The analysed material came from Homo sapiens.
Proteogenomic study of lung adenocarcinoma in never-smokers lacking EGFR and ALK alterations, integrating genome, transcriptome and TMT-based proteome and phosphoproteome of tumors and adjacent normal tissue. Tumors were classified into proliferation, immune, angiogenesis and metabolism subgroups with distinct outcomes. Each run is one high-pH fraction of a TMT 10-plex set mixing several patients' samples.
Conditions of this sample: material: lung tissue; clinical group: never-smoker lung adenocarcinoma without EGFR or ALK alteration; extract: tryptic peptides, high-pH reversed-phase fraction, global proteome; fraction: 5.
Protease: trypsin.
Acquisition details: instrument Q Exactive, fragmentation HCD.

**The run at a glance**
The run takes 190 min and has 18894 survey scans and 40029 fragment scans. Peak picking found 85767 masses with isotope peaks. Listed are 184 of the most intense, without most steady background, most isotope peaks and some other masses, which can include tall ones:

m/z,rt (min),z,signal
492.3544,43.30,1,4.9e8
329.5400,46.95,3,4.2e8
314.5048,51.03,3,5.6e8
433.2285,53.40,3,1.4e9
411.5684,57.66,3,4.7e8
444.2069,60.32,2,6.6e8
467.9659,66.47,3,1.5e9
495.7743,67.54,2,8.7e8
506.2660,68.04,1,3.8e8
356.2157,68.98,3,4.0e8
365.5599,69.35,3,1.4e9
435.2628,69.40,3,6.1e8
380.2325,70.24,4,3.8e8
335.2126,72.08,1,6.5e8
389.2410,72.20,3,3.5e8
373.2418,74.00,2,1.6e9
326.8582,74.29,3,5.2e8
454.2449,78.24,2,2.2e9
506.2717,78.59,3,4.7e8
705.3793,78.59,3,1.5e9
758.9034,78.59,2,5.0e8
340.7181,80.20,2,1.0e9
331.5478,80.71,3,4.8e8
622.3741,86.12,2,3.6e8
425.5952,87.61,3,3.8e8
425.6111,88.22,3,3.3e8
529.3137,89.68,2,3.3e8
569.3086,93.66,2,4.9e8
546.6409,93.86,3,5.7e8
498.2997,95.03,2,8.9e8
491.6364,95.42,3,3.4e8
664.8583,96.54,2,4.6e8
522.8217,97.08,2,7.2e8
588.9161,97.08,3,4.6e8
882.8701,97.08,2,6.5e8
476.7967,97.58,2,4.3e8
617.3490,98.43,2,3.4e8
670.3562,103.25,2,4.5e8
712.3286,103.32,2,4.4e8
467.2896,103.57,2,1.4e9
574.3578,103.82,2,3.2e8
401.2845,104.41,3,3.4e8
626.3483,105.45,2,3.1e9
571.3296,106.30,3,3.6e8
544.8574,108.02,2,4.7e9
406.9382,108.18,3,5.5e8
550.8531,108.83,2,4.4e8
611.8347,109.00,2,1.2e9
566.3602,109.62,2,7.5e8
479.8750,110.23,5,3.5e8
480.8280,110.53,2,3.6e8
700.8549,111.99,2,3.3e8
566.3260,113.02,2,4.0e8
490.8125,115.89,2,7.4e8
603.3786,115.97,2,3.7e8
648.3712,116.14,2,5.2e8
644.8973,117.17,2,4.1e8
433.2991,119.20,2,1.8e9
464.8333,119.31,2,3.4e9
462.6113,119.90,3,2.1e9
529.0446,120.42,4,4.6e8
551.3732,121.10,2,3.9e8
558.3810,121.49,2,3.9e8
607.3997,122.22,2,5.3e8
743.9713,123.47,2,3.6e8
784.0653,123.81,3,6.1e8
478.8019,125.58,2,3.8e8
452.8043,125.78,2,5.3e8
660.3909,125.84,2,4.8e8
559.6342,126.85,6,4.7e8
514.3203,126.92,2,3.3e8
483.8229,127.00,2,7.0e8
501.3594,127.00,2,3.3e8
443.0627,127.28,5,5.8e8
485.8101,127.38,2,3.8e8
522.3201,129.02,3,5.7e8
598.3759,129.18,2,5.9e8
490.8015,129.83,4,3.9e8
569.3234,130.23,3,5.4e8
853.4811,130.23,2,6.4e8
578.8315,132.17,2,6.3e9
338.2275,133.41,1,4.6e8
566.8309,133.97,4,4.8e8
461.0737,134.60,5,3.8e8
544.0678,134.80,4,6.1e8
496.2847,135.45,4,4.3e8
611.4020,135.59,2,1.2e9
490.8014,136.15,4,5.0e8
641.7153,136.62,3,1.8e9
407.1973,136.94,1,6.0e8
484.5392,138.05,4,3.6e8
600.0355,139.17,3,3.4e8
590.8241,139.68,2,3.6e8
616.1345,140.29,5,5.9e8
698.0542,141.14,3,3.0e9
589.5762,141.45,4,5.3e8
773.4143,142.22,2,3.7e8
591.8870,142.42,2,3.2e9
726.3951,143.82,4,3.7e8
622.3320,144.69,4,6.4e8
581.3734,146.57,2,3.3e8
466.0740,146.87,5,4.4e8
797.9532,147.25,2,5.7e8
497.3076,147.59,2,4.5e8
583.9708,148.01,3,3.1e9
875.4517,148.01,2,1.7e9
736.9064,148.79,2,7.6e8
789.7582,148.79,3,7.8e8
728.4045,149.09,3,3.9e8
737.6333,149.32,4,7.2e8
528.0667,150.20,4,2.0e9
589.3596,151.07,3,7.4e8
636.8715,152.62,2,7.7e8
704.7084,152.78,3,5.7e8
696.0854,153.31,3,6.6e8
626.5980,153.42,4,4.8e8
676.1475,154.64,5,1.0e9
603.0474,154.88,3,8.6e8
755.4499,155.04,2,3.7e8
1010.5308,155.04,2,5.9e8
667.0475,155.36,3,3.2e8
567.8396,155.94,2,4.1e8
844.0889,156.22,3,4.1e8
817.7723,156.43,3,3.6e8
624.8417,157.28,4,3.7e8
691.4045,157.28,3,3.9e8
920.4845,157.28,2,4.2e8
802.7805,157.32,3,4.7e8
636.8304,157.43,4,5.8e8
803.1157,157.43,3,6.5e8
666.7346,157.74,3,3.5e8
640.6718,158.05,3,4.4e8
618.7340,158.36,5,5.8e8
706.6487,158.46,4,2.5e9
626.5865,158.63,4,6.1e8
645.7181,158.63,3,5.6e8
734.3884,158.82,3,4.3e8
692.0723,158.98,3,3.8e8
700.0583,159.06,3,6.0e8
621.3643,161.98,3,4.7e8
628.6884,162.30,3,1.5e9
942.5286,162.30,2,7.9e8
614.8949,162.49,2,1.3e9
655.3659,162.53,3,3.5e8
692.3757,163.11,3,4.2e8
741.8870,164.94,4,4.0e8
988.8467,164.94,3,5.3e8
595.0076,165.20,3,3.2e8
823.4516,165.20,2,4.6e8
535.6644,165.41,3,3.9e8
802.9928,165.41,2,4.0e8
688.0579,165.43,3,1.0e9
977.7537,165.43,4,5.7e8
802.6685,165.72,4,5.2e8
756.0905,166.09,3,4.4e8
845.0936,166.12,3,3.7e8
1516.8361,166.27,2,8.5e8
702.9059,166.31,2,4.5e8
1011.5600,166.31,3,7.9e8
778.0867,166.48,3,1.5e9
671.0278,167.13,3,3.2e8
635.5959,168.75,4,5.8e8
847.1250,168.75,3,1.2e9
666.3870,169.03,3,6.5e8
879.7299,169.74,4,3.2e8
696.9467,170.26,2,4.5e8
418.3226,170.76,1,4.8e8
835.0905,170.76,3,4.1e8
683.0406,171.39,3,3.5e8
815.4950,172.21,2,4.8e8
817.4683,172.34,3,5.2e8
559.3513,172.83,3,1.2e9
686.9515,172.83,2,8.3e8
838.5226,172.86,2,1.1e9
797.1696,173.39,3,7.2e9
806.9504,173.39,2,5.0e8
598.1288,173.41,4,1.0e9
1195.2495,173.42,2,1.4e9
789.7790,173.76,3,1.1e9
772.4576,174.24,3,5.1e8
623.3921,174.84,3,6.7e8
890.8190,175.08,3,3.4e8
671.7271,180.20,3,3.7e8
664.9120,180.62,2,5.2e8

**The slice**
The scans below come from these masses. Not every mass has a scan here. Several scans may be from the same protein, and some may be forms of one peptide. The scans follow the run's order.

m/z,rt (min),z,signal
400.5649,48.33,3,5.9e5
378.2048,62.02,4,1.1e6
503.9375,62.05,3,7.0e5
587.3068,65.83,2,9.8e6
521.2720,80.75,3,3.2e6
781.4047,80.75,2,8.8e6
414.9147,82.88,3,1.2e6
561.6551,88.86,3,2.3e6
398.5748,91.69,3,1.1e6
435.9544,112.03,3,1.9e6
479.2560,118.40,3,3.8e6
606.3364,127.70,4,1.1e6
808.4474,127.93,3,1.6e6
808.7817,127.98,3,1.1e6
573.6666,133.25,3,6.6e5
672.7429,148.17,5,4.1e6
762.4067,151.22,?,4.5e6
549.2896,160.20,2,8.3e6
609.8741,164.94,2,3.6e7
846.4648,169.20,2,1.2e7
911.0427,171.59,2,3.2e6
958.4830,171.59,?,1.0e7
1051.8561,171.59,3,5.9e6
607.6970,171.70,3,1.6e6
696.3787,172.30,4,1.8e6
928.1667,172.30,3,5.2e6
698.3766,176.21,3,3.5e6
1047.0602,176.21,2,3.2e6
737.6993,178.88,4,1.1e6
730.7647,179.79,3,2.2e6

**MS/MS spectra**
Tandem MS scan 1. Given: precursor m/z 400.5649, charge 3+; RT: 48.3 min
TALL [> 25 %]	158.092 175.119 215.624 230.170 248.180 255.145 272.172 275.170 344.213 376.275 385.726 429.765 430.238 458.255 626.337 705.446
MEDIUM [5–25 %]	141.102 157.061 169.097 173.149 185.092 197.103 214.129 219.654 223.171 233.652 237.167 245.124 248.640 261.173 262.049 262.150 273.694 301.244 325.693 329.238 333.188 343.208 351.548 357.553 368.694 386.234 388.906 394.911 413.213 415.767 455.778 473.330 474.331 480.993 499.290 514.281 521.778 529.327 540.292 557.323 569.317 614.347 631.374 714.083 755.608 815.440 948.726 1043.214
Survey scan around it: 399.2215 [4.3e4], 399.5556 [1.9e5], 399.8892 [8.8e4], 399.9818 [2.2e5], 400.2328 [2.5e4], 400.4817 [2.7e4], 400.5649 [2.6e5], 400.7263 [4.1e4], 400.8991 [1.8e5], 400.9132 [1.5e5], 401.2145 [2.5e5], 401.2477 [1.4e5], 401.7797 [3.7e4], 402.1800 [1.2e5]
What each peak is: 175.12 = y1, 262.15 = y2, 333.19 = y3, 430.24 = y4, 215.62 = y4^2, 344.21 = b1, 458.26 = b2, 557.32 = b3, 614.35 = b4, 385.73 = b5^2, 158.09 = y1-17, 245.12 = y2-17, 413.21 = y4-17, 569.32 = y5-17, 626.34 = y6-17, 540.29 = b3-17, 529.33 = a3, 141.10 = internal PA-28, 169.10 = internal PA, 214.13 = internal GR, 230.17 = intact tag
Match: [+229.1629]-NNVGRPASR
Chance of being right: 99%
Close rivals: -
From: Mitogen-activated protein kinase kinase kinase 4 (MAP3K4, Q9Y6R4)

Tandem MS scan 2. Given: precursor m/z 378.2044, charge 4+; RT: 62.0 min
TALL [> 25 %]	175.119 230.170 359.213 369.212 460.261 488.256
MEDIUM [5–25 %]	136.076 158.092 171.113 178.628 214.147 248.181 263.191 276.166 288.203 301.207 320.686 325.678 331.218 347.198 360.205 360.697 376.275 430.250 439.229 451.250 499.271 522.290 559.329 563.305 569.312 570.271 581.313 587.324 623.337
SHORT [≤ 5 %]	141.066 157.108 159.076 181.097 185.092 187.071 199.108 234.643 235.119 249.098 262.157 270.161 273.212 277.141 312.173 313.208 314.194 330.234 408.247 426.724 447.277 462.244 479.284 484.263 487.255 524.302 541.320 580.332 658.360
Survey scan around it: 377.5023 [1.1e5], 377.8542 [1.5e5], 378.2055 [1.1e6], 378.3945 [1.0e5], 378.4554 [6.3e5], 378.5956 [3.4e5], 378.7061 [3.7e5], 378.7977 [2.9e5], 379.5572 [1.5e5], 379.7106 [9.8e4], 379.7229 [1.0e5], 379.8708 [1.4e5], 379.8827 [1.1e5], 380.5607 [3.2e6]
What each peak is: 175.12 = y1, 331.22 = y2, 234.64 = y3^2, 270.16 = y4^2, 320.69 = y5^2, 369.21 = y6^2, 426.72 = y7^2, 462.24 = y8^2, 359.21 = b1, 488.26 = b2, 587.32 = b3, 658.36 = b4, 157.11 = y1-18, 158.09 = y1-17, 313.21 = y2-18, 314.19 = y2-17, 451.25 = y3-17, 522.29 = y4-17, 623.34 = y5-17, 312.17 = y5-17^2, 360.21 = y6-18^2, 360.70 = y6-17^2, 569.31 = b3-18, 460.26 = a2, 559.33 = a3, 159.08 = internal AD-28, 171.11 = internal VA, 181.10 = internal PT-18, 187.07 = internal AD, 199.11 = internal PT, 563.31 = internal PTAHR, 230.17 = intact tag
Match: [+229.1629]-EEVADPTAHRR
Chance of being right: 99%
Close rivals: -
From: KN motif and ankyrin repeat domain-containing protein 2 (KANK2, Q63ZY3)

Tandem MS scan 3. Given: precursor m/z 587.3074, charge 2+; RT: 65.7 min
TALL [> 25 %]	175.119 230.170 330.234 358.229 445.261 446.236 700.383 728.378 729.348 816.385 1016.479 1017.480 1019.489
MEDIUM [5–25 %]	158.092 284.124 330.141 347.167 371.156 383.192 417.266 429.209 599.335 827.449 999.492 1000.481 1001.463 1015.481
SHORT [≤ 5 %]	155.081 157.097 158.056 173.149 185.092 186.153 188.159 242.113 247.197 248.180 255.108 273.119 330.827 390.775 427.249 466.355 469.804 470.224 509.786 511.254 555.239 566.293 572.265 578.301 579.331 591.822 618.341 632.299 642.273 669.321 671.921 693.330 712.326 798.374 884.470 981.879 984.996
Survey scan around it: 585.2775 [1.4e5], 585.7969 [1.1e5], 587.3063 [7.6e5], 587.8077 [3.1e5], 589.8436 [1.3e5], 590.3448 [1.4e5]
What each peak is: 175.12 = y1, 347.17 = y3, 446.24 = y4, 632.30 = y6, 729.35 = y7, 816.39 = y8, 358.23 = b1, 445.26 = b2, 599.34 = b4, 728.38 = b5, 827.45 = b6, 884.47 = b7, 999.49 = b8, 158.09 = y1-17, 273.12 = y2-17, 330.14 = y3-17, 429.21 = y4-17, 712.33 = y7-17, 798.37 = y8-18, 427.25 = b2-18, 330.23 = a1, 417.27 = a2, 700.38 = a5, 578.30 = precursor-18^2, 155.08 = internal PG, 157.10 = internal VG, 185.09 = internal SP, 242.11 = internal SPG, 284.12 = internal PGE, 371.16 = internal SPGE, 383.19 = internal PGEV, 555.24 = internal PGEVGD, 230.17 = intact tag
Match: [+229.1629]-QSPGEVGDR
Chance of being right: 99%
Close rivals: -
From: Phostensin (PPP1R18, Q6NYC8)

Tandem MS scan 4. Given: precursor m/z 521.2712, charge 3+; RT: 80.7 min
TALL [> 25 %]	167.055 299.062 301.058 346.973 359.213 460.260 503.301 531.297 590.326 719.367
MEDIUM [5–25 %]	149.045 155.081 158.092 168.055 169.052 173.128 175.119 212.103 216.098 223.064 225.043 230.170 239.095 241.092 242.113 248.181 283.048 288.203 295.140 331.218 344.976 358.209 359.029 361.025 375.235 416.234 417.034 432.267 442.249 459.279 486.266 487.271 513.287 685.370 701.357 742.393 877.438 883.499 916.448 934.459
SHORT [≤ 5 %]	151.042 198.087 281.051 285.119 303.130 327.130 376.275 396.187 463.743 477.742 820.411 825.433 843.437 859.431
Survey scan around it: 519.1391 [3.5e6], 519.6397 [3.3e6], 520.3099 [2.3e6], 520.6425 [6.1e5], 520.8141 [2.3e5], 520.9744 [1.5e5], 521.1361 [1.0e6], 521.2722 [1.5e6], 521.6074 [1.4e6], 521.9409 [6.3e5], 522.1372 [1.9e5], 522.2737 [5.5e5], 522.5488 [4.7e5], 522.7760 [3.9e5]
What each peak is: 175.12 = y1, 288.20 = y2, 375.24 = y3, 590.33 = y5, 719.37 = y6, 820.41 = y7, 877.44 = y8, 934.46 = y9, 359.21 = b1, 460.26 = b2, 531.30 = b3, 685.37 = b5, 742.39 = b6, 843.44 = b7, 158.09 = y1-17, 358.21 = y3-17, 486.27 = y4-17, 701.36 = y6-18, 859.43 = y8-18, 916.45 = y9-18, 442.25 = b2-18, 513.29 = b3-18, 825.43 = b7-18, 331.22 = a1, 432.27 = a2, 155.08 = internal PG, 198.09 = internal SQ-18, 212.10 = internal PGG, 216.10 = internal SQ, 285.12 = internal SQS-18, 303.13 = internal SQS, 230.17 = intact tag
Match: [+229.1629]-ETAPGGTESQSLR
Chance of being right: 99%
Close rivals: -
From: Rho GTPase-activating protein 18 (ARHGAP18, Q8N392)

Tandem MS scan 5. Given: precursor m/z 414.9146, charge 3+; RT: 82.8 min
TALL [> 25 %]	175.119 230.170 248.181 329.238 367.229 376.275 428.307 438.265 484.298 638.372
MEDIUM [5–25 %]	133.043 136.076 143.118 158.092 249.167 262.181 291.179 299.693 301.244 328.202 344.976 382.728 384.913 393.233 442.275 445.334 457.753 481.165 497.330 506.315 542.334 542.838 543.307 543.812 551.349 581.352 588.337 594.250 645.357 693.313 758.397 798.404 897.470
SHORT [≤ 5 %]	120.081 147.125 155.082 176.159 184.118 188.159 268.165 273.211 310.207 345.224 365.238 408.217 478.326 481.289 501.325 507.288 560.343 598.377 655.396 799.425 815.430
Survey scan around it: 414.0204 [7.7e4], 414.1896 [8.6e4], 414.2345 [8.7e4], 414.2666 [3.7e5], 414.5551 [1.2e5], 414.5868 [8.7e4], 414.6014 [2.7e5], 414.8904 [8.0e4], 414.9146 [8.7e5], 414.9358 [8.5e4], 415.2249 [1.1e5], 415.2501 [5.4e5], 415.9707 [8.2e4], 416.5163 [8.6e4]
What each peak is: 175.12 = y1, 501.33 = y4, 598.38 = y5, 299.69 = y5^2, 655.40 = y6, 328.20 = y6^2, 815.43 = y7, 408.22 = y7^2, 457.75 = y8^2, 329.24 = b1, 428.31 = b2, 588.34 = b3, 645.36 = b4, 799.43 = b6, 158.09 = y1-17, 484.30 = y4-17, 581.35 = y5-17, 291.18 = y5-17^2, 638.37 = y6-17, 798.40 = y7-17, 897.47 = y8-17, 301.24 = a1, 560.34 = a3, 155.08 = internal GP, 268.17 = internal PGL, 133.04 = imm(C(cam)), 230.17 = intact tag
Match: [+229.1629]-VVC[+57.0215]GPGLRR
Chance of being right: 99%
Close rivals: -
From: Exosome complex component RRP40 (EXOSC3, Q9NQT5)

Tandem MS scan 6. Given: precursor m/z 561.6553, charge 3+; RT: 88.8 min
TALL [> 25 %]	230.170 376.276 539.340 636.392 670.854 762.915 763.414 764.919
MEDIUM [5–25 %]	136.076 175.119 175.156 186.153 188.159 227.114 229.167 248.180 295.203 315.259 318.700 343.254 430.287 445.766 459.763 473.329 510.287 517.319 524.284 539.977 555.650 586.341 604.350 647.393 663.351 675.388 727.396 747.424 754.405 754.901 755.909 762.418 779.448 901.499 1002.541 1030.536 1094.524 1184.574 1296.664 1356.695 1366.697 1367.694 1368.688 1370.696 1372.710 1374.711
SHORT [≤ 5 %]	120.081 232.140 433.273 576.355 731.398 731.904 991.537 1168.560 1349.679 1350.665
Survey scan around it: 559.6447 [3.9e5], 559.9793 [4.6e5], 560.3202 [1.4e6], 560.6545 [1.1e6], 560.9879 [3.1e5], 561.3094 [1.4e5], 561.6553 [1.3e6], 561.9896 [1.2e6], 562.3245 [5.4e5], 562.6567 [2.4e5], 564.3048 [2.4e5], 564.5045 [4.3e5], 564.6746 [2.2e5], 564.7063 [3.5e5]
What each peak is: 376.28 = y1, 539.34 = y2, 636.39 = y3, 318.70 = y3^2, 670.85 = y10^2, 343.25 = b1, 430.29 = b2, 517.32 = b3, 604.35 = b4, 675.39 = b5, 762.42 = b6, 459.76 = b7^2, 524.28 = b8^2, 747.42 = y4-18, 991.54 = y6-17, 586.34 = b4-18, 901.50 = b7-17, 1030.54 = b8-17, 315.26 = a1, 576.36 = a4, 647.39 = a5, 555.65 = precursor-18^3, 136.08 = imm(Y), 230.17 = intact tag
Match: [+229.1629]-LSSSASREPYK[+229.1629]
Chance of being right: 99%
Close rivals: -
From: YTH domain-containing protein 1 (YTHDC1, Q96MU7)

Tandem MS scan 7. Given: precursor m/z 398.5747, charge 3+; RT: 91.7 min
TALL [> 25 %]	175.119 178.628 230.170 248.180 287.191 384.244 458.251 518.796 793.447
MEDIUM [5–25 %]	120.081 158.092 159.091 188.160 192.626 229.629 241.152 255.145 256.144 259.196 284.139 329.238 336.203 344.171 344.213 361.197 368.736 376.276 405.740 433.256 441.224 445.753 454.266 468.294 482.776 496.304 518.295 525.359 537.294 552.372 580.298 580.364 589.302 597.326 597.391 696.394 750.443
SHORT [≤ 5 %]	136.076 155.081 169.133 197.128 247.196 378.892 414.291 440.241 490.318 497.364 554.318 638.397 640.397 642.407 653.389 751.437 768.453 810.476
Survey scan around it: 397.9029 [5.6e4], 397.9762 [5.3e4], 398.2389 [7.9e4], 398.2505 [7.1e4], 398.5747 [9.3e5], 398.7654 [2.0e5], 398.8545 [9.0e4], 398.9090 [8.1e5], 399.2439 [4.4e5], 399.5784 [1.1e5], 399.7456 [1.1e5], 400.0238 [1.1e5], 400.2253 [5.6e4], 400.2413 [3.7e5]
What each peak is: 175.12 = y1, 361.20 = y2, 458.25 = y3, 229.63 = y3^2, 810.48 = y6, 405.74 = y6^2, 454.27 = y7^2, 287.19 = b1, 384.24 = b2, 580.36 = b4, 368.74 = b5^2, 158.09 = y1-17, 344.17 = y2-17, 440.24 = y3-18, 441.22 = y3-17, 597.33 = y4-17, 696.39 = y5-17, 793.45 = y6-17, 445.75 = y7-17^2, 259.20 = a1, 552.37 = a4, 169.13 = internal PV-28, 197.13 = internal PV, 256.14 = internal PW-28, 284.14 = internal PW, 159.09 = imm(W), 230.17 = intact tag
Match: [+229.1629]-GPPVRPWR
Chance of being right: 99%
Close rivals: -
From: Phosphoinositide 3-kinase adapter protein 1 (PIK3AP1, Q6ZUJ8)

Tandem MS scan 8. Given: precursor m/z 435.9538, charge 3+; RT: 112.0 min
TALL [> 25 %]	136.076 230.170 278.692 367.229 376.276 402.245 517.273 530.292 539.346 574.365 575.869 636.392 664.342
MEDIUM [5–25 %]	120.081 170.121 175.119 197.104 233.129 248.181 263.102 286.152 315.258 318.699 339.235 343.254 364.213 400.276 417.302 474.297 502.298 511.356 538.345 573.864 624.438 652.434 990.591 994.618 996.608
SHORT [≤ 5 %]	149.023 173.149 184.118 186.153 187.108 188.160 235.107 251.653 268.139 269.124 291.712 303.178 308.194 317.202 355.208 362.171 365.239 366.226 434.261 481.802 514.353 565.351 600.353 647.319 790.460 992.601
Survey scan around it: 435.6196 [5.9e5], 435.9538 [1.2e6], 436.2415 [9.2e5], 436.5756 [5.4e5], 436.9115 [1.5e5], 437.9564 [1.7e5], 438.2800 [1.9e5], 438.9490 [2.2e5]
What each peak is: 376.28 = y1, 636.39 = y3, 318.70 = y3^2, 481.80 = y6^2, 343.25 = b1, 400.28 = b2, 278.69 = b3^2, 652.43 = b4-17, 315.26 = a1, 136.08 = imm(Y), 230.17 = intact tag
Match: [+229.1629]-LGRLPYK[+229.1629] at M+1
Chance of being right: 98%
Close rivals: -
From: Arf-GAP with Rho-GAP domain, ANK repeat and PH domain-containing protein 1 (ARAP1, Q96P48)

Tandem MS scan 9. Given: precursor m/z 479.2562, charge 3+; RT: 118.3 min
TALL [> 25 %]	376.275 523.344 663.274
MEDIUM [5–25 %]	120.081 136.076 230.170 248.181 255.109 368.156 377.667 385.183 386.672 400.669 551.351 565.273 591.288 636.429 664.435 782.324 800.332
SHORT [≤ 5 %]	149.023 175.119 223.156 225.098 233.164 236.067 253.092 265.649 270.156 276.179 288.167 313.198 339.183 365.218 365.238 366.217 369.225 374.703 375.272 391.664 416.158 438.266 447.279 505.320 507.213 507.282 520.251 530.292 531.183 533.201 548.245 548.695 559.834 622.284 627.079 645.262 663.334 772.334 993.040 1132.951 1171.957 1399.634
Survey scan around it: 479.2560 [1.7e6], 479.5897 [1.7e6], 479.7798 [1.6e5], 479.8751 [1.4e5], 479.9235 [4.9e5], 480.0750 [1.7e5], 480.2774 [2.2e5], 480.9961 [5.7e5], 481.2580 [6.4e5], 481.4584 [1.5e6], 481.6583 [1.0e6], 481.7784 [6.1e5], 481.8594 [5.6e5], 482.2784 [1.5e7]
What each peak is: 376.28 = y1, 523.34 = y2, 636.43 = y3, 270.16 = b2, 385.18 = b3, 548.25 = b4, 663.27 = b5, 800.33 = b6, 400.67 = b6^2, 368.16 = b3-17, 645.26 = b5-18, 782.32 = b6-18, 391.66 = b6-18^2, 520.25 = a4, 772.33 = a6, 225.10 = internal DH-28, 253.09 = internal DH, 416.16 = internal YDH, 531.18 = internal DYDH, 120.08 = imm(F), 136.08 = imm(Y), 230.17 = intact tag
Match: [+42.0106]-ARDYDHLFK[+229.1629]
Chance of being right: 99%
Close rivals: -
From: Ras-related protein Rab-35 (RAB35, Q15286)

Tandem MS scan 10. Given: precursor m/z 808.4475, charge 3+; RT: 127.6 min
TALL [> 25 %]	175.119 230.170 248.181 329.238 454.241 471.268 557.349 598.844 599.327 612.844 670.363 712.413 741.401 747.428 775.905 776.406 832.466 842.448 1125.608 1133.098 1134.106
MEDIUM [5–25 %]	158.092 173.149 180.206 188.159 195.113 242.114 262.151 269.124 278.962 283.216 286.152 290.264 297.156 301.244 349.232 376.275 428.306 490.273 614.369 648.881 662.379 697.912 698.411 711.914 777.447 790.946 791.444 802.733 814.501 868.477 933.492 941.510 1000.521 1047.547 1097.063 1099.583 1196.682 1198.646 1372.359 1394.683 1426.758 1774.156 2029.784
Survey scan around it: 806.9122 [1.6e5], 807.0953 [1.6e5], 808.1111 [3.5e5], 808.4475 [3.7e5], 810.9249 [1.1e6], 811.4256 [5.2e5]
What each peak is: 175.12 = y1, 471.27 = y4, 599.33 = y6, 670.36 = y7, 741.40 = y8, 842.45 = y9, 1000.52 = y11, 1099.58 = y12, 1198.65 = y13, 1426.76 = y15, 933.49 = y19^2, 1047.55 = y21^2, 329.24 = b1, 428.31 = b2, 557.35 = b3, 614.37 = b4, 612.84 = b9^2, 662.38 = b10^2, 711.91 = b11^2, 747.43 = b12^2, 790.95 = b13^2, 158.09 = y1-17, 286.15 = y2-17, 454.24 = y4-17, 490.27 = b7-17^2, 832.47 = b14-18^2, 868.48 = b15-17^2, 301.24 = a1, 297.16 = internal PAQ, 230.17 = intact tag, 712.41 = b11^2+i, 791.44 = b13^2+i
Match: [+229.1629]-VVEGPREVEVVASTAAGAPAQR at M+1
Chance of being right: 99%
Close rivals: -
From: KN motif and ankyrin repeat domain-containing protein 2 (KANK2, Q63ZY3)

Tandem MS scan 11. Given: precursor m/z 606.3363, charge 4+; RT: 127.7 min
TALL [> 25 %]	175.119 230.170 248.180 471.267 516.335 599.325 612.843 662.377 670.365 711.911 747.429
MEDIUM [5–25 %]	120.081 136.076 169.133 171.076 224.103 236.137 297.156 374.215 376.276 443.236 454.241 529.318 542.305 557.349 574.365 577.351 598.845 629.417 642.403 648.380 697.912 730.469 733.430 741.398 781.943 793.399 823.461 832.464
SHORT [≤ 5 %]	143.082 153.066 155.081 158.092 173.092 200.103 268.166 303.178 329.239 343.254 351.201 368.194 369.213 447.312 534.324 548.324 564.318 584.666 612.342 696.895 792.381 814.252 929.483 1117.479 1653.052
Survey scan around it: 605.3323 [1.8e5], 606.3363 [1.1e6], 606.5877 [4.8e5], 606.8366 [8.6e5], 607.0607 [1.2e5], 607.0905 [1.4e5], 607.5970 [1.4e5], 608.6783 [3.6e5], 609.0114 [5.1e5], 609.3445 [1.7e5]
What each peak is: 175.12 = y1, 303.18 = y2, 374.22 = y3, 471.27 = y4, 236.14 = y4^2, 542.31 = y5, 599.33 = y6, 670.37 = y7, 741.40 = y8, 929.48 = y10, 329.24 = b1, 557.35 = b3, 548.32 = b8^2, 612.84 = b9^2, 662.38 = b10^2, 711.91 = b11^2, 747.43 = b12^2, 158.09 = y1-17, 454.24 = y4-17, 781.94 = b13-18^2, 832.46 = b14-18^2, 143.08 = internal AA, 155.08 = internal GP, 173.09 = internal TA, 200.10 = internal AQ, 297.16 = internal PAQ, 368.19 = internal APAQ, 230.17 = intact tag
Match: [+229.1629]-VVEGPREVEVVASTAAGAPAQR
Chance of being right: 99%
Close rivals: -
From: KN motif and ankyrin repeat domain-containing protein 2 (KANK2, Q63ZY3)

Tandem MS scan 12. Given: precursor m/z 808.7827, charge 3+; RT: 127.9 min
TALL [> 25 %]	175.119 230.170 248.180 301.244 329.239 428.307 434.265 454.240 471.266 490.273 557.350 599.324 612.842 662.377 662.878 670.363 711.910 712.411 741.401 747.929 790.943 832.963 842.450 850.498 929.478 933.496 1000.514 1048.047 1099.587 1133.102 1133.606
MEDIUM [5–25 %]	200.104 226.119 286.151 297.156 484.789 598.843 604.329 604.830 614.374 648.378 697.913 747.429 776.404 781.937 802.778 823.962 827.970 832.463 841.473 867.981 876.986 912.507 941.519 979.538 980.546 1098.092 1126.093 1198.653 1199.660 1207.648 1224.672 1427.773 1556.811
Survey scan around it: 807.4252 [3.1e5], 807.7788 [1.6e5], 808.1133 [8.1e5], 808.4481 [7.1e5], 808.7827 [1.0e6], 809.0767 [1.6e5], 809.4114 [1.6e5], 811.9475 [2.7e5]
What each peak is: 175.12 = y1, 471.27 = y4, 599.32 = y6, 670.36 = y7, 741.40 = y8, 842.45 = y9, 929.48 = y10, 1000.51 = y11, 1099.59 = y12, 1198.65 = y13, 933.50 = y19^2, 329.24 = b1, 428.31 = b2, 557.35 = b3, 614.37 = b4, 434.27 = b6^2, 1224.67 = b9, 612.84 = b9^2, 662.38 = b10^2, 711.91 = b11^2, 747.43 = b12^2, 790.94 = b13^2, 841.47 = b14^2, 876.99 = b15^2, 912.51 = b16^2, 286.15 = y2-17, 454.24 = y4-17, 850.50 = b6-17, 979.54 = b7-17, 490.27 = b7-17^2, 1207.65 = b9-17, 604.33 = b9-17^2, 781.94 = b13-18^2, 832.46 = b14-18^2, 832.96 = b14-17^2, 867.98 = b15-18^2, 301.24 = a1, 200.10 = internal AQ, 226.12 = internal GAP, 297.16 = internal PAQ, 230.17 = intact tag, 604.83 = b9-17^2+i, 662.88 = b10^2+i, 712.41 = b11^2+i, 747.93 = b12^2+i, 980.55 = b7-17+i, 1199.66 = y13+i
Match: [+229.1629]-VVEGPREVEVVASTAAGAPAQR at M+2
Chance of being right: 99%
Close rivals: -
From: KN motif and ankyrin repeat domain-containing protein 2 (KANK2, Q63ZY3)

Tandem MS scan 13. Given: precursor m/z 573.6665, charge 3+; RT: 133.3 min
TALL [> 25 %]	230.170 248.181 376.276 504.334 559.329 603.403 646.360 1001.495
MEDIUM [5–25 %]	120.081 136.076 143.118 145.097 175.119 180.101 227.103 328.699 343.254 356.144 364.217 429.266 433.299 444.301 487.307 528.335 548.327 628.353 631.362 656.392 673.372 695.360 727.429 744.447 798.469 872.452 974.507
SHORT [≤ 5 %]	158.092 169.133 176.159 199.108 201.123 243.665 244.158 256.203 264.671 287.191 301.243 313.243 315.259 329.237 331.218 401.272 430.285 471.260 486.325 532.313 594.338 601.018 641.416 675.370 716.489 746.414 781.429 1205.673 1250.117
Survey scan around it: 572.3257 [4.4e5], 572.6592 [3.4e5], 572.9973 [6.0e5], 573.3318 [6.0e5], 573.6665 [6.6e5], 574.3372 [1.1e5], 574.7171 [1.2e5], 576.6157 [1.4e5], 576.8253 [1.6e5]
What each peak is: 376.28 = y1, 548.33 = y3, 695.36 = y4, 287.19 = b1, 429.27 = b3, 528.34 = b4, 656.39 = b5, 727.43 = b6, 798.47 = b7, 631.36 = y4-64, 744.45 = y5-64, 401.27 = a3, 230.17 = intact tag
Match: [+229.1629]-GAAVQAAILM[+15.9949]GDK[+229.1629]
Chance of being right: 99%
Close rivals: -
From: Heat shock 70 kDa protein 1A (HSPA1A, P0DMV8) (or a close relative)

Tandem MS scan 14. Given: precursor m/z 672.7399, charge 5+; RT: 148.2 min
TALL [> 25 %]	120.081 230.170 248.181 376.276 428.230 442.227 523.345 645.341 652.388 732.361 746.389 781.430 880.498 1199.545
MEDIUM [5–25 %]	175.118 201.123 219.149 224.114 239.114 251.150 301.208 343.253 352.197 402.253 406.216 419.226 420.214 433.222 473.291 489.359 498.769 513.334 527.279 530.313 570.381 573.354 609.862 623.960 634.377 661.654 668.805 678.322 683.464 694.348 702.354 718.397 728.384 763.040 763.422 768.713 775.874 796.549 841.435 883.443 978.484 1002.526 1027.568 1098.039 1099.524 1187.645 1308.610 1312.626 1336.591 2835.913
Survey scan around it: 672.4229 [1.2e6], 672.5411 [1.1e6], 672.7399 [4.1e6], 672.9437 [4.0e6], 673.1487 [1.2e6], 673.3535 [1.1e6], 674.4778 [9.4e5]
What each peak is: 376.28 = y1, 523.35 = y2, 652.39 = y3, 781.43 = y4, 880.50 = y5, 1027.57 = y6, 301.21 = b1, 402.25 = b2, 473.29 = b3, 530.31 = b4, 645.34 = b5, 746.39 = b6, 883.44 = b7, 442.23 = b7^2, 498.77 = b8^2, 527.28 = b9^2, 623.96 = b16^3, 661.65 = b17^3, 634.38 = y3-18, 763.42 = y4-18, 728.38 = b6-18, 433.22 = b7-18^2, 718.40 = a6, 239.11 = internal TH, 251.15 = internal HL, 352.20 = internal THL, 120.08 = imm(F), 230.17 = intact tag
Match: [+229.1629]-ATAGDTHLGGEDFDN[-17.0265]RLVNHFVEEFK[+229.1629]
Chance of being right: 35%
Close rivals: [+229.1629]-ATAGDTHLGGEDFDNRLVN[-17.0265]HFVEEFK[+229.1629] [35%]
From: Heat shock 70 kDa protein 1A (HSPA1A, P0DMV8), if the peptide is right

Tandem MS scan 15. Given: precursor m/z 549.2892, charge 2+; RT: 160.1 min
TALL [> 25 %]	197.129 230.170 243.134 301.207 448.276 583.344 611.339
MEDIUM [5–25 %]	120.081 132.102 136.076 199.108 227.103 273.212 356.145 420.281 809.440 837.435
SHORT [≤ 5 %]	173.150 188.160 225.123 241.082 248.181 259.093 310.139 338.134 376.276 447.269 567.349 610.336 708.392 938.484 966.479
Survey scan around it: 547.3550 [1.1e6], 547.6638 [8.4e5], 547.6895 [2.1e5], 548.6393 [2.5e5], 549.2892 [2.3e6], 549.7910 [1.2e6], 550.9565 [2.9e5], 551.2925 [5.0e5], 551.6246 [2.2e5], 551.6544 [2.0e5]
What each peak is: 132.10 = y1, 301.21 = b1, 448.28 = b2, 611.34 = b3, 708.39 = b4, 837.44 = b5, 966.48 = b6, 243.13 = y2-18, 273.21 = a1, 420.28 = a2, 583.34 = a3, 809.44 = a5, 938.48 = a6, 199.11 = internal PE-28, 227.10 = internal PE, 241.08 = internal EE-18, 259.09 = internal EE, 338.13 = internal PEE-18, 356.15 = internal PEE, 120.08 = imm(F), 136.08 = imm(Y), 230.17 = intact tag
Match: [+229.1629]-AFYPEEI
Chance of being right: 98%
Close rivals: -
From: Heat shock 70 kDa protein 1A (HSPA1A, P0DMV8) (or a close relative)

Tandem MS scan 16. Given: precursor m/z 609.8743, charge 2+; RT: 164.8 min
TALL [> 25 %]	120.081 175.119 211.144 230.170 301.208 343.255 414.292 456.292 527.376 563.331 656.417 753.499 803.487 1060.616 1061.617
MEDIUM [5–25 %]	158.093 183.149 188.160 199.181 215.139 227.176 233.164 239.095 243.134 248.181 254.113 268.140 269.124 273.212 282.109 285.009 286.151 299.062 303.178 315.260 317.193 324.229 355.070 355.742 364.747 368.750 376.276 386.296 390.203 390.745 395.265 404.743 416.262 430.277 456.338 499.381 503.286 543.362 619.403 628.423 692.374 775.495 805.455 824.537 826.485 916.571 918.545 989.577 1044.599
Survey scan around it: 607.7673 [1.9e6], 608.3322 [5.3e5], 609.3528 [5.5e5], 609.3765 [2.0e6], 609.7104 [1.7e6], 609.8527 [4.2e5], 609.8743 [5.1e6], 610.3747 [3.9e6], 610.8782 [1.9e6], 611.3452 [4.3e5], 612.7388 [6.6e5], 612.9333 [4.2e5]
What each peak is: 175.12 = y1, 303.18 = y2, 416.26 = y3, 563.33 = y4, 692.37 = y5, 805.46 = y6, 918.55 = y7, 301.21 = b1, 414.29 = b2, 527.38 = b3, 656.42 = b4, 803.49 = b5, 916.57 = b6, 158.09 = y1-17, 286.15 = y2-17, 273.21 = a1, 386.30 = a2, 499.38 = a3, 628.42 = a4, 775.50 = a5, 199.18 = internal LL-28, 215.14 = internal LE-28, 227.18 = internal LL, 243.13 = internal LE, 390.20 = internal LEF, 503.29 = internal LLEF, 120.08 = imm(F), 230.17 = intact tag
Match: [+229.1629]-ALLEFLQR
Chance of being right: 99%
Close rivals: -
From: Rho GTPase-activating protein 18 (ARHGAP18, Q8N392)

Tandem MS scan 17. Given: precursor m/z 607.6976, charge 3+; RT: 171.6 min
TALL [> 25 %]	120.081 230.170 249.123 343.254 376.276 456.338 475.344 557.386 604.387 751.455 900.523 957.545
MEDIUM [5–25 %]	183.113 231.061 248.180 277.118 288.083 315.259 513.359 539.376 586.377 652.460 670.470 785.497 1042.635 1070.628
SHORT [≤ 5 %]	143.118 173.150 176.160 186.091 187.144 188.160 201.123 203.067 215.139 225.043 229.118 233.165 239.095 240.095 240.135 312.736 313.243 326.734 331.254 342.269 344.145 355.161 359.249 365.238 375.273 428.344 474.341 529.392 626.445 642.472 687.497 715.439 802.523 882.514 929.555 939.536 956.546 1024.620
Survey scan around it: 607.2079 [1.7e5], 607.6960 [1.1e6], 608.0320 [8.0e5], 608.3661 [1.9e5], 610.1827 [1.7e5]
What each peak is: 376.28 = y1, 475.34 = y2, 604.39 = y3, 751.46 = y4, 343.25 = b1, 456.34 = b2, 557.39 = b3, 670.47 = b4, 785.50 = b5, 900.52 = b6, 957.55 = b7, 1070.63 = b8, 359.25 = y1-17, 586.38 = y3-18, 539.38 = b3-18, 652.46 = b4-18, 882.51 = b6-18, 939.54 = b7-18, 315.26 = a1, 428.34 = a2, 529.39 = a3, 642.47 = a4, 929.56 = a7, 1042.64 = a8, 187.14 = internal LT-28, 201.12 = internal ID-28, 203.07 = internal DD-28, 215.14 = internal LT, 229.12 = internal ID, 231.06 = internal DD, 249.12 = internal FE-28, 277.12 = internal FE, 288.08 = internal DDG, 344.15 = internal IDD, 120.08 = imm(F), 230.17 = intact tag
Match: [+229.1629]-ILTIDDGIFEVK[+229.1629]
Chance of being right: 99%
Close rivals: -
From: Heat shock 70 kDa protein 1A (HSPA1A, P0DMV8) (or a close relative)

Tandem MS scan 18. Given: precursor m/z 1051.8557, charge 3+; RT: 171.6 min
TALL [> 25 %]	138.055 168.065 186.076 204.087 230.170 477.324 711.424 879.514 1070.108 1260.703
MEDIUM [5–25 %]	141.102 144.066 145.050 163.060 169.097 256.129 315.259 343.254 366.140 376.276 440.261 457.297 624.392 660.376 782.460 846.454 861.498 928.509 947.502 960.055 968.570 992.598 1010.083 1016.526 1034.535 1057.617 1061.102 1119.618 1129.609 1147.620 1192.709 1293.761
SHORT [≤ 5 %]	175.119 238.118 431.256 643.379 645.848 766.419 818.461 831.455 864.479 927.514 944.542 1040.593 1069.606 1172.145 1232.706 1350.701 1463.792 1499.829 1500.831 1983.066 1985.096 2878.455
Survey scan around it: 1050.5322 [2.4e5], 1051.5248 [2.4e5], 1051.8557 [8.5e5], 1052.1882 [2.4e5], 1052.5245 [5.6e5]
What each peak is: 376.28 = y1, 477.32 = y2, 624.39 = y3, 711.42 = y4, 782.46 = y5, 879.51 = y6, 440.26 = y6^2, 992.60 = y7, 1192.71 = y9, 1293.76 = y10, 343.25 = b1, 457.30 = b2, 643.38 = b3, 831.46 = b5, 944.54 = b6, 1057.62 = b7, 861.50 = y6-18, 431.26 = y6-18^2, 927.51 = b6-17, 1040.59 = b7-17, 315.26 = a1, 138.06 = HexNAc fragment, 144.07 = HexNAc fragment, 168.07 = HexNAc-2H2O, 186.08 = HexNAc-H2O, 204.09 = HexNAc, 366.14 = HexHexNAc, 968.57 = Y0^2, 1070.11 = Y1^2, 141.10 = internal PA-28, 169.10 = internal PA, 238.12 = internal PAS-18, 256.13 = internal PAS, 230.17 = intact tag, 928.51 = b6-17+i
Match: [+229.1629]-LN[+1216.4229]WTSLLPASFTK[+229.1629] at M+1
Chance of being right: 90%
Close rivals: -
From: Neutral cholesterol ester hydrolase 1 (NCEH1, Q6PIU2)

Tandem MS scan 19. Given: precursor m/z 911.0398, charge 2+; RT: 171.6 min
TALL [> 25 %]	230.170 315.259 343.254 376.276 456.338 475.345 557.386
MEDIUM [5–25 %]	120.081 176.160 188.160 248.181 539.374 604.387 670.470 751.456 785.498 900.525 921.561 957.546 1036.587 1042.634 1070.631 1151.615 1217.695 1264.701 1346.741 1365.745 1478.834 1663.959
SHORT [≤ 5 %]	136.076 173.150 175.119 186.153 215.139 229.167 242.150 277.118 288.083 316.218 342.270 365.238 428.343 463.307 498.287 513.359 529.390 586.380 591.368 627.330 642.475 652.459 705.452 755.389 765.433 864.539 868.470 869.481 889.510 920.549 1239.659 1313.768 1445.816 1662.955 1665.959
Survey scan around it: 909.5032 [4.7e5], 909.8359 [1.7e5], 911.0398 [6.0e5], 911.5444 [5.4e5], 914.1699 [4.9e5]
The same neutral mass as scan 17, in a different charge state and at about the same time. Recurring here: scan 17's b5, b6, b7, b8, y1, y2, y3 and y4.
What each peak is: 376.28 = y1, 475.35 = y2, 604.39 = y3, 751.46 = y4, 864.54 = y5, 921.56 = y6, 1036.59 = y7, 1151.62 = y8, 1264.70 = y9, 1365.75 = y10, 1478.83 = y11, 343.25 = b1, 456.34 = b2, 557.39 = b3, 670.47 = b4, 785.50 = b5, 900.53 = b6, 957.55 = b7, 1070.63 = b8, 1217.70 = b9, 1346.74 = b10, 1445.82 = b11, 586.38 = y3-18, 539.37 = b3-18, 652.46 = b4-18, 315.26 = a1, 428.34 = a2, 529.39 = a3, 642.48 = a4, 1042.63 = a8, 215.14 = internal LT, 277.12 = internal FE, 288.08 = internal DDG, 120.08 = imm(F), 230.17 = intact tag
Match: [+229.1629]-ILTIDDGIFEVK[+229.1629]
Chance of being right: 99%
Close rivals: -
From: Heat shock 70 kDa protein 1A (HSPA1A, P0DMV8) (or a close relative)

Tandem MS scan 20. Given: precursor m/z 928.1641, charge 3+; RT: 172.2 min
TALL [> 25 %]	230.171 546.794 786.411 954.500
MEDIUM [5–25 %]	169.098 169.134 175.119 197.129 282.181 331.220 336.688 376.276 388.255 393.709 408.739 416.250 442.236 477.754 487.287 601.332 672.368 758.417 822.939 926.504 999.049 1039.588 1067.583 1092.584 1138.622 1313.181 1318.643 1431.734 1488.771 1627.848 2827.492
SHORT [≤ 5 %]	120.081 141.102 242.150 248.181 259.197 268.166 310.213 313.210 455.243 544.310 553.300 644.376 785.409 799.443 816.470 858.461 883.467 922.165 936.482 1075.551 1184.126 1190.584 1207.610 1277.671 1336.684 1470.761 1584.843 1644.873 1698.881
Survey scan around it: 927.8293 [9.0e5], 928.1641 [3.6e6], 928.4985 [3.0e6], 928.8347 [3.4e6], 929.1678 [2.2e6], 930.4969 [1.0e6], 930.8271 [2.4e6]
What each peak is: 175.12 = y1, 331.22 = y2, 816.47 = y7, 408.74 = y7^2, 1092.58 = y9, 546.79 = y9^2, 1207.61 = y10, 1644.87 = y14, 822.94 = y14^2, 858.46 = y15^2, 999.05 = y18^2, 1184.13 = y23^2, 416.25 = b1, 487.29 = b2, 544.31 = b3, 601.33 = b4, 672.37 = b5, 786.41 = b6, 883.47 = b7, 954.50 = b8, 1067.58 = b9, 1138.62 = b10, 313.21 = y2-18, 799.44 = y7-17, 1075.55 = y9-17, 1190.58 = y10-17, 1318.64 = y11-17, 1431.73 = y12-17, 1627.85 = y14-17, 1698.88 = y15-17, 936.48 = b8-18, 388.26 = a1, 644.38 = a5, 758.42 = a6, 926.50 = a8, 1039.59 = a9, 922.17 = precursor-18^3, 141.10 = internal PA-28, 169.10 = internal PA, 169.13 = internal PV-28, 197.13 = internal PV, 242.15 = internal LQ, 268.17 = internal APV, 282.18 = internal PAL, 310.21 = internal PVL, 553.30 = internal PVLQD, 120.08 = imm(F), 230.17 = intact tag
Match: [+229.1629]-WAGGANPALAPVLQDFEATIAERR
Chance of being right: 99%
Close rivals: -
From: Serine/threonine-protein kinase SMG1 (SMG1, Q96Q15)

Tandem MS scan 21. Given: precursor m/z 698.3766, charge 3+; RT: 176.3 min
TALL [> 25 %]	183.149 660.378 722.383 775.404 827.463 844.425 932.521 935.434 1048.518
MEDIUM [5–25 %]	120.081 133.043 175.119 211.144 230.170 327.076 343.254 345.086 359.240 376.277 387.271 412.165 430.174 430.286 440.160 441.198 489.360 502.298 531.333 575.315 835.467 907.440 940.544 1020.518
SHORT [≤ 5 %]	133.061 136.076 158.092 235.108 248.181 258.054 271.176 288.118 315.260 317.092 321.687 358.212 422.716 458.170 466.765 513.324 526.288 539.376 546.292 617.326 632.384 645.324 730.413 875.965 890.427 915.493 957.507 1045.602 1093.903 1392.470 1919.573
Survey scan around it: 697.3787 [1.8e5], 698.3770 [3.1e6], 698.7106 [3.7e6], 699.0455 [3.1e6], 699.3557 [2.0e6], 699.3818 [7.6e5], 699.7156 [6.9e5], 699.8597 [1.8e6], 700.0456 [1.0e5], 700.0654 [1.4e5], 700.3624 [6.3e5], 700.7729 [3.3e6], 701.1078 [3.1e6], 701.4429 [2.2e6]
What each peak is: 175.12 = y1, 359.24 = y3, 575.32 = y5, 722.38 = y6, 835.47 = y7, 932.52 = y8, 466.77 = y8^2, 1045.60 = y9, 343.25 = b1, 430.29 = b2, 531.33 = b3, 660.38 = b4, 775.40 = b5, 935.43 = b6, 1048.52 = b7, 158.09 = y1-17, 271.18 = y2-17, 915.49 = y8-17, 513.32 = b3-18, 315.26 = a1, 632.38 = a4, 907.44 = a6, 1020.52 = a7, 183.15 = internal IP-28, 211.14 = internal IP, 235.11 = internal FS, 288.12 = internal SEA, 358.21 = internal PLF, 645.32 = internal PLFSEA, 120.08 = imm(F), 133.04 = imm(C(cam)), 230.17 = intact tag
Match: [+229.1629]-LSTEDC[+57.0215]LIPLFSEALR
Chance of being right: 99%
Close rivals: -
From: Serine/threonine-protein kinase SMG1 (SMG1, Q96Q15)

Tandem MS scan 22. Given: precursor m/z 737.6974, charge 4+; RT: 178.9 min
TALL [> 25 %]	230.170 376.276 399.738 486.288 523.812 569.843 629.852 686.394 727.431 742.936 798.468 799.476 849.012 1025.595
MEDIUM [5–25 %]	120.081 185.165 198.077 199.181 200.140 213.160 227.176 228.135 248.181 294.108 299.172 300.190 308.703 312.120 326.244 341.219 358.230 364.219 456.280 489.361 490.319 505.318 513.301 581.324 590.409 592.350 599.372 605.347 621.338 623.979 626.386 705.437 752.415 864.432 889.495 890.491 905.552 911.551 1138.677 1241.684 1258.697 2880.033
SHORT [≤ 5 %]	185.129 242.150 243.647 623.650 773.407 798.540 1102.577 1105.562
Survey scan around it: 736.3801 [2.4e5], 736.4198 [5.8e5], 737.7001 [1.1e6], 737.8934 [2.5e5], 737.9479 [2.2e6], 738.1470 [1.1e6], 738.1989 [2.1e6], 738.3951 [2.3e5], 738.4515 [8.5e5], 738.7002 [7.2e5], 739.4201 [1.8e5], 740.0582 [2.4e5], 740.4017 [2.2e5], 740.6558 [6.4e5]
What each peak is: 376.28 = y1, 489.36 = y2, 590.41 = y3, 705.44 = y4, 523.81 = y7^2, 581.32 = y8^2, 1258.70 = y9, 629.85 = y9^2, 686.39 = y10^2, 742.94 = y11^2, 799.48 = y12^2, 849.01 = y13^2, 905.55 = y14^2, 358.23 = b1, 486.29 = b2, 599.37 = b3, 727.43 = b4, 798.47 = b5, 911.55 = b6, 1025.60 = b7, 1138.68 = b8, 621.34 = y9-17^2, 185.13 = internal AL, 185.17 = internal LV-28, 199.18 = internal LL-28, 200.14 = internal LN-28, 213.16 = internal LV, 227.18 = internal LL, 228.14 = internal LN, 242.15 = internal QL, 299.17 = internal ALN, 326.24 = internal LLV, 341.22 = internal LNL, 230.17 = intact tag
Match: [+229.1629]-QQLQALNLLVILLPDANRDTLK[+229.1629]
Chance of being right: 99%
Close rivals: -
From: Rho GTPase-activating protein 18 (ARHGAP18, Q8N392)

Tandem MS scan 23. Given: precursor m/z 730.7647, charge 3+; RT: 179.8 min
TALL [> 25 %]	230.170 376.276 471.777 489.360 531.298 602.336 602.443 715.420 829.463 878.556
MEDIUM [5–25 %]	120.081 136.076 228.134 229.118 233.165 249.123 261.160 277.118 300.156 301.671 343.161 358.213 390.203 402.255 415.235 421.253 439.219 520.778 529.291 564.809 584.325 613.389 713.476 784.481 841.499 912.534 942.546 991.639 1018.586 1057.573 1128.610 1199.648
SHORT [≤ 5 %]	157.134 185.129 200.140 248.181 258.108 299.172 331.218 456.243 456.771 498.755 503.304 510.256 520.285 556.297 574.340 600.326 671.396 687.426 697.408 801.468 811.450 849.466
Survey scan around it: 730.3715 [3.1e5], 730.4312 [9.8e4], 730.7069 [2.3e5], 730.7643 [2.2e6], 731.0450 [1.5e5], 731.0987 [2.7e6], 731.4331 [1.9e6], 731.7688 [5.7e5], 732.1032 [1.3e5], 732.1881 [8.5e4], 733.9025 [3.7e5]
What each peak is: 376.28 = y1, 489.36 = y2, 602.44 = y3, 878.56 = y5, 991.64 = y6, 331.22 = b1, 402.26 = b2, 531.30 = b3, 602.34 = b4, 715.42 = b5, 829.46 = b6, 942.55 = b7, 1057.57 = b8, 1128.61 = b9, 1199.65 = b10, 713.48 = y4-18, 584.33 = b4-18, 697.41 = b5-18, 811.45 = b6-18, 503.30 = a3, 574.34 = a4, 687.43 = a5, 801.47 = a6, 157.13 = internal AL-28, 185.13 = internal AL, 200.14 = internal LN-28, 228.13 = internal LN, 229.12 = internal LD, 233.17 = internal LF-28, 249.12 = internal FE-28, 258.11 = internal DAA, 261.16 = internal LF, 277.12 = internal FE, 299.17 = internal ALN, 300.16 = internal LDA, 343.16 = internal NLD, 390.20 = internal LFE, 456.24 = internal LNLD, 120.08 = imm(F), 230.17 = intact tag
Match: [+229.1629]-TAEALNLDAALFELIK[+229.1629]
Chance of being right: 99%
Close rivals: -
From: Serine/threonine-protein kinase SMG1 (SMG1, Q96Q15)

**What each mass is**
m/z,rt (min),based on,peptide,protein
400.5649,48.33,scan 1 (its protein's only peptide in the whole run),[+229.1629]-NNVGRPASR,MAP3K4 (rests on one peptide)
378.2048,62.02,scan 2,[+229.1629]-EEVADPTAHRR,KANK2
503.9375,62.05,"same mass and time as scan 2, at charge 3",[+229.1629]-EEVADPTAHRR,KANK2
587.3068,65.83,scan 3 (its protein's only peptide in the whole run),[+229.1629]-QSPGEVGDR,PPP1R18 (rests on one peptide)
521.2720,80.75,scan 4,[+229.1629]-ETAPGGTESQSLR,ARHGAP18
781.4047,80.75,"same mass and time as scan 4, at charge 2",[+229.1629]-ETAPGGTESQSLR,ARHGAP18
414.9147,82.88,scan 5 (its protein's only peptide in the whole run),[+229.1629]-VVC[+57.0215]GPGLRR,EXOSC3 (rests on one peptide)
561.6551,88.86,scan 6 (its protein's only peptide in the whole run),[+229.1629]-LSSSASREPYK[+229.1629],YTHDC1 (rests on one peptide)
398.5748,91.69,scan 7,[+229.1629]-GPPVRPWR,PIK3AP1
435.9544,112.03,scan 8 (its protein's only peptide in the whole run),[+229.1629]-LGRLPYK[+229.1629] at M+1,ARAP1 (rests on one peptide)
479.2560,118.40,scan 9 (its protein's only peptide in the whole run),[+42.0106]-ARDYDHLFK[+229.1629],RAB35 (rests on one peptide)
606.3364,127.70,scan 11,[+229.1629]-VVEGPREVEVVASTAAGAPAQR,KANK2
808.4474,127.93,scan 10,[+229.1629]-VVEGPREVEVVASTAAGAPAQR at M+1,KANK2
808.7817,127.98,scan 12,[+229.1629]-VVEGPREVEVVASTAAGAPAQR at M+2,KANK2
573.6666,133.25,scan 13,[+229.1629]-GAAVQAAILM[+15.9949]GDK[+229.1629],HSPA1A (or a close relative)
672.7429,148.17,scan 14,[+229.1629]-ATAGDTHLGGEDFDN[-17.0265]RLVNHFVEEFK[+229.1629] (only a guess),"HSPA1A, if the peptide is right"
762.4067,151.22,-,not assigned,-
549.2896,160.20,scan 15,[+229.1629]-AFYPEEI,HSPA1A (or a close relative)
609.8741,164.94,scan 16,[+229.1629]-ALLEFLQR,ARHGAP18
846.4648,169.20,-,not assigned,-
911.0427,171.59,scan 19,[+229.1629]-ILTIDDGIFEVK[+229.1629],HSPA1A (or a close relative)
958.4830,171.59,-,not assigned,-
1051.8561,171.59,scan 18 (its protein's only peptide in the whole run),[+229.1629]-LN[+1216.4229]WTSLLPASFTK[+229.1629] at M+1,NCEH1 (rests on one peptide)
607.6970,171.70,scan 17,[+229.1629]-ILTIDDGIFEVK[+229.1629],HSPA1A (or a close relative)
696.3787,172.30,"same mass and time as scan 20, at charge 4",[+229.1629]-WAGGANPALAPVLQDFEATIAERR,SMG1
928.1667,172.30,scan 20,[+229.1629]-WAGGANPALAPVLQDFEATIAERR,SMG1
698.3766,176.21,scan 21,[+229.1629]-LSTEDC[+57.0215]LIPLFSEALR,SMG1
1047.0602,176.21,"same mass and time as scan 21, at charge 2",[+229.1629]-LSTEDC[+57.0215]LIPLFSEALR,SMG1
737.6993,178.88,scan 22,[+229.1629]-QQLQALNLLVILLPDANRDTLK[+229.1629],ARHGAP18
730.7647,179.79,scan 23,[+229.1629]-TAEALNLDAALFELIK[+229.1629],SMG1

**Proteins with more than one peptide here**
- Scans 2, 10, 11 and 12: 2 peptides of KN motif and ankyrin repeat domain-containing protein 2 (KANK2, Q63ZY3). These scans cover residues 332-353 and 487-497 of its 851 residues.
- Scans 4, 16 and 22: 3 peptides of Rho GTPase-activating protein 18 (ARHGAP18, Q8N392). These scans cover residues 183-195 and 434-463 of its 663 residues.
- Scans 13, 15, 17 and 19: 3 peptides of Heat shock 70 kDa protein 1A (HSPA1A, P0DMV8). These scans cover residues 113-119, 209-220 and 372-384 of its 641 residues. Each could also come from a close relative. Scan 14 may belong here too.
- Scans 20, 21 and 23: 3 peptides of Serine/threonine-protein kinase SMG1 (SMG1, Q96Q15). These scans cover residues 1368-1383, 3263-3286 and 3316-3331 of its 3661 residues.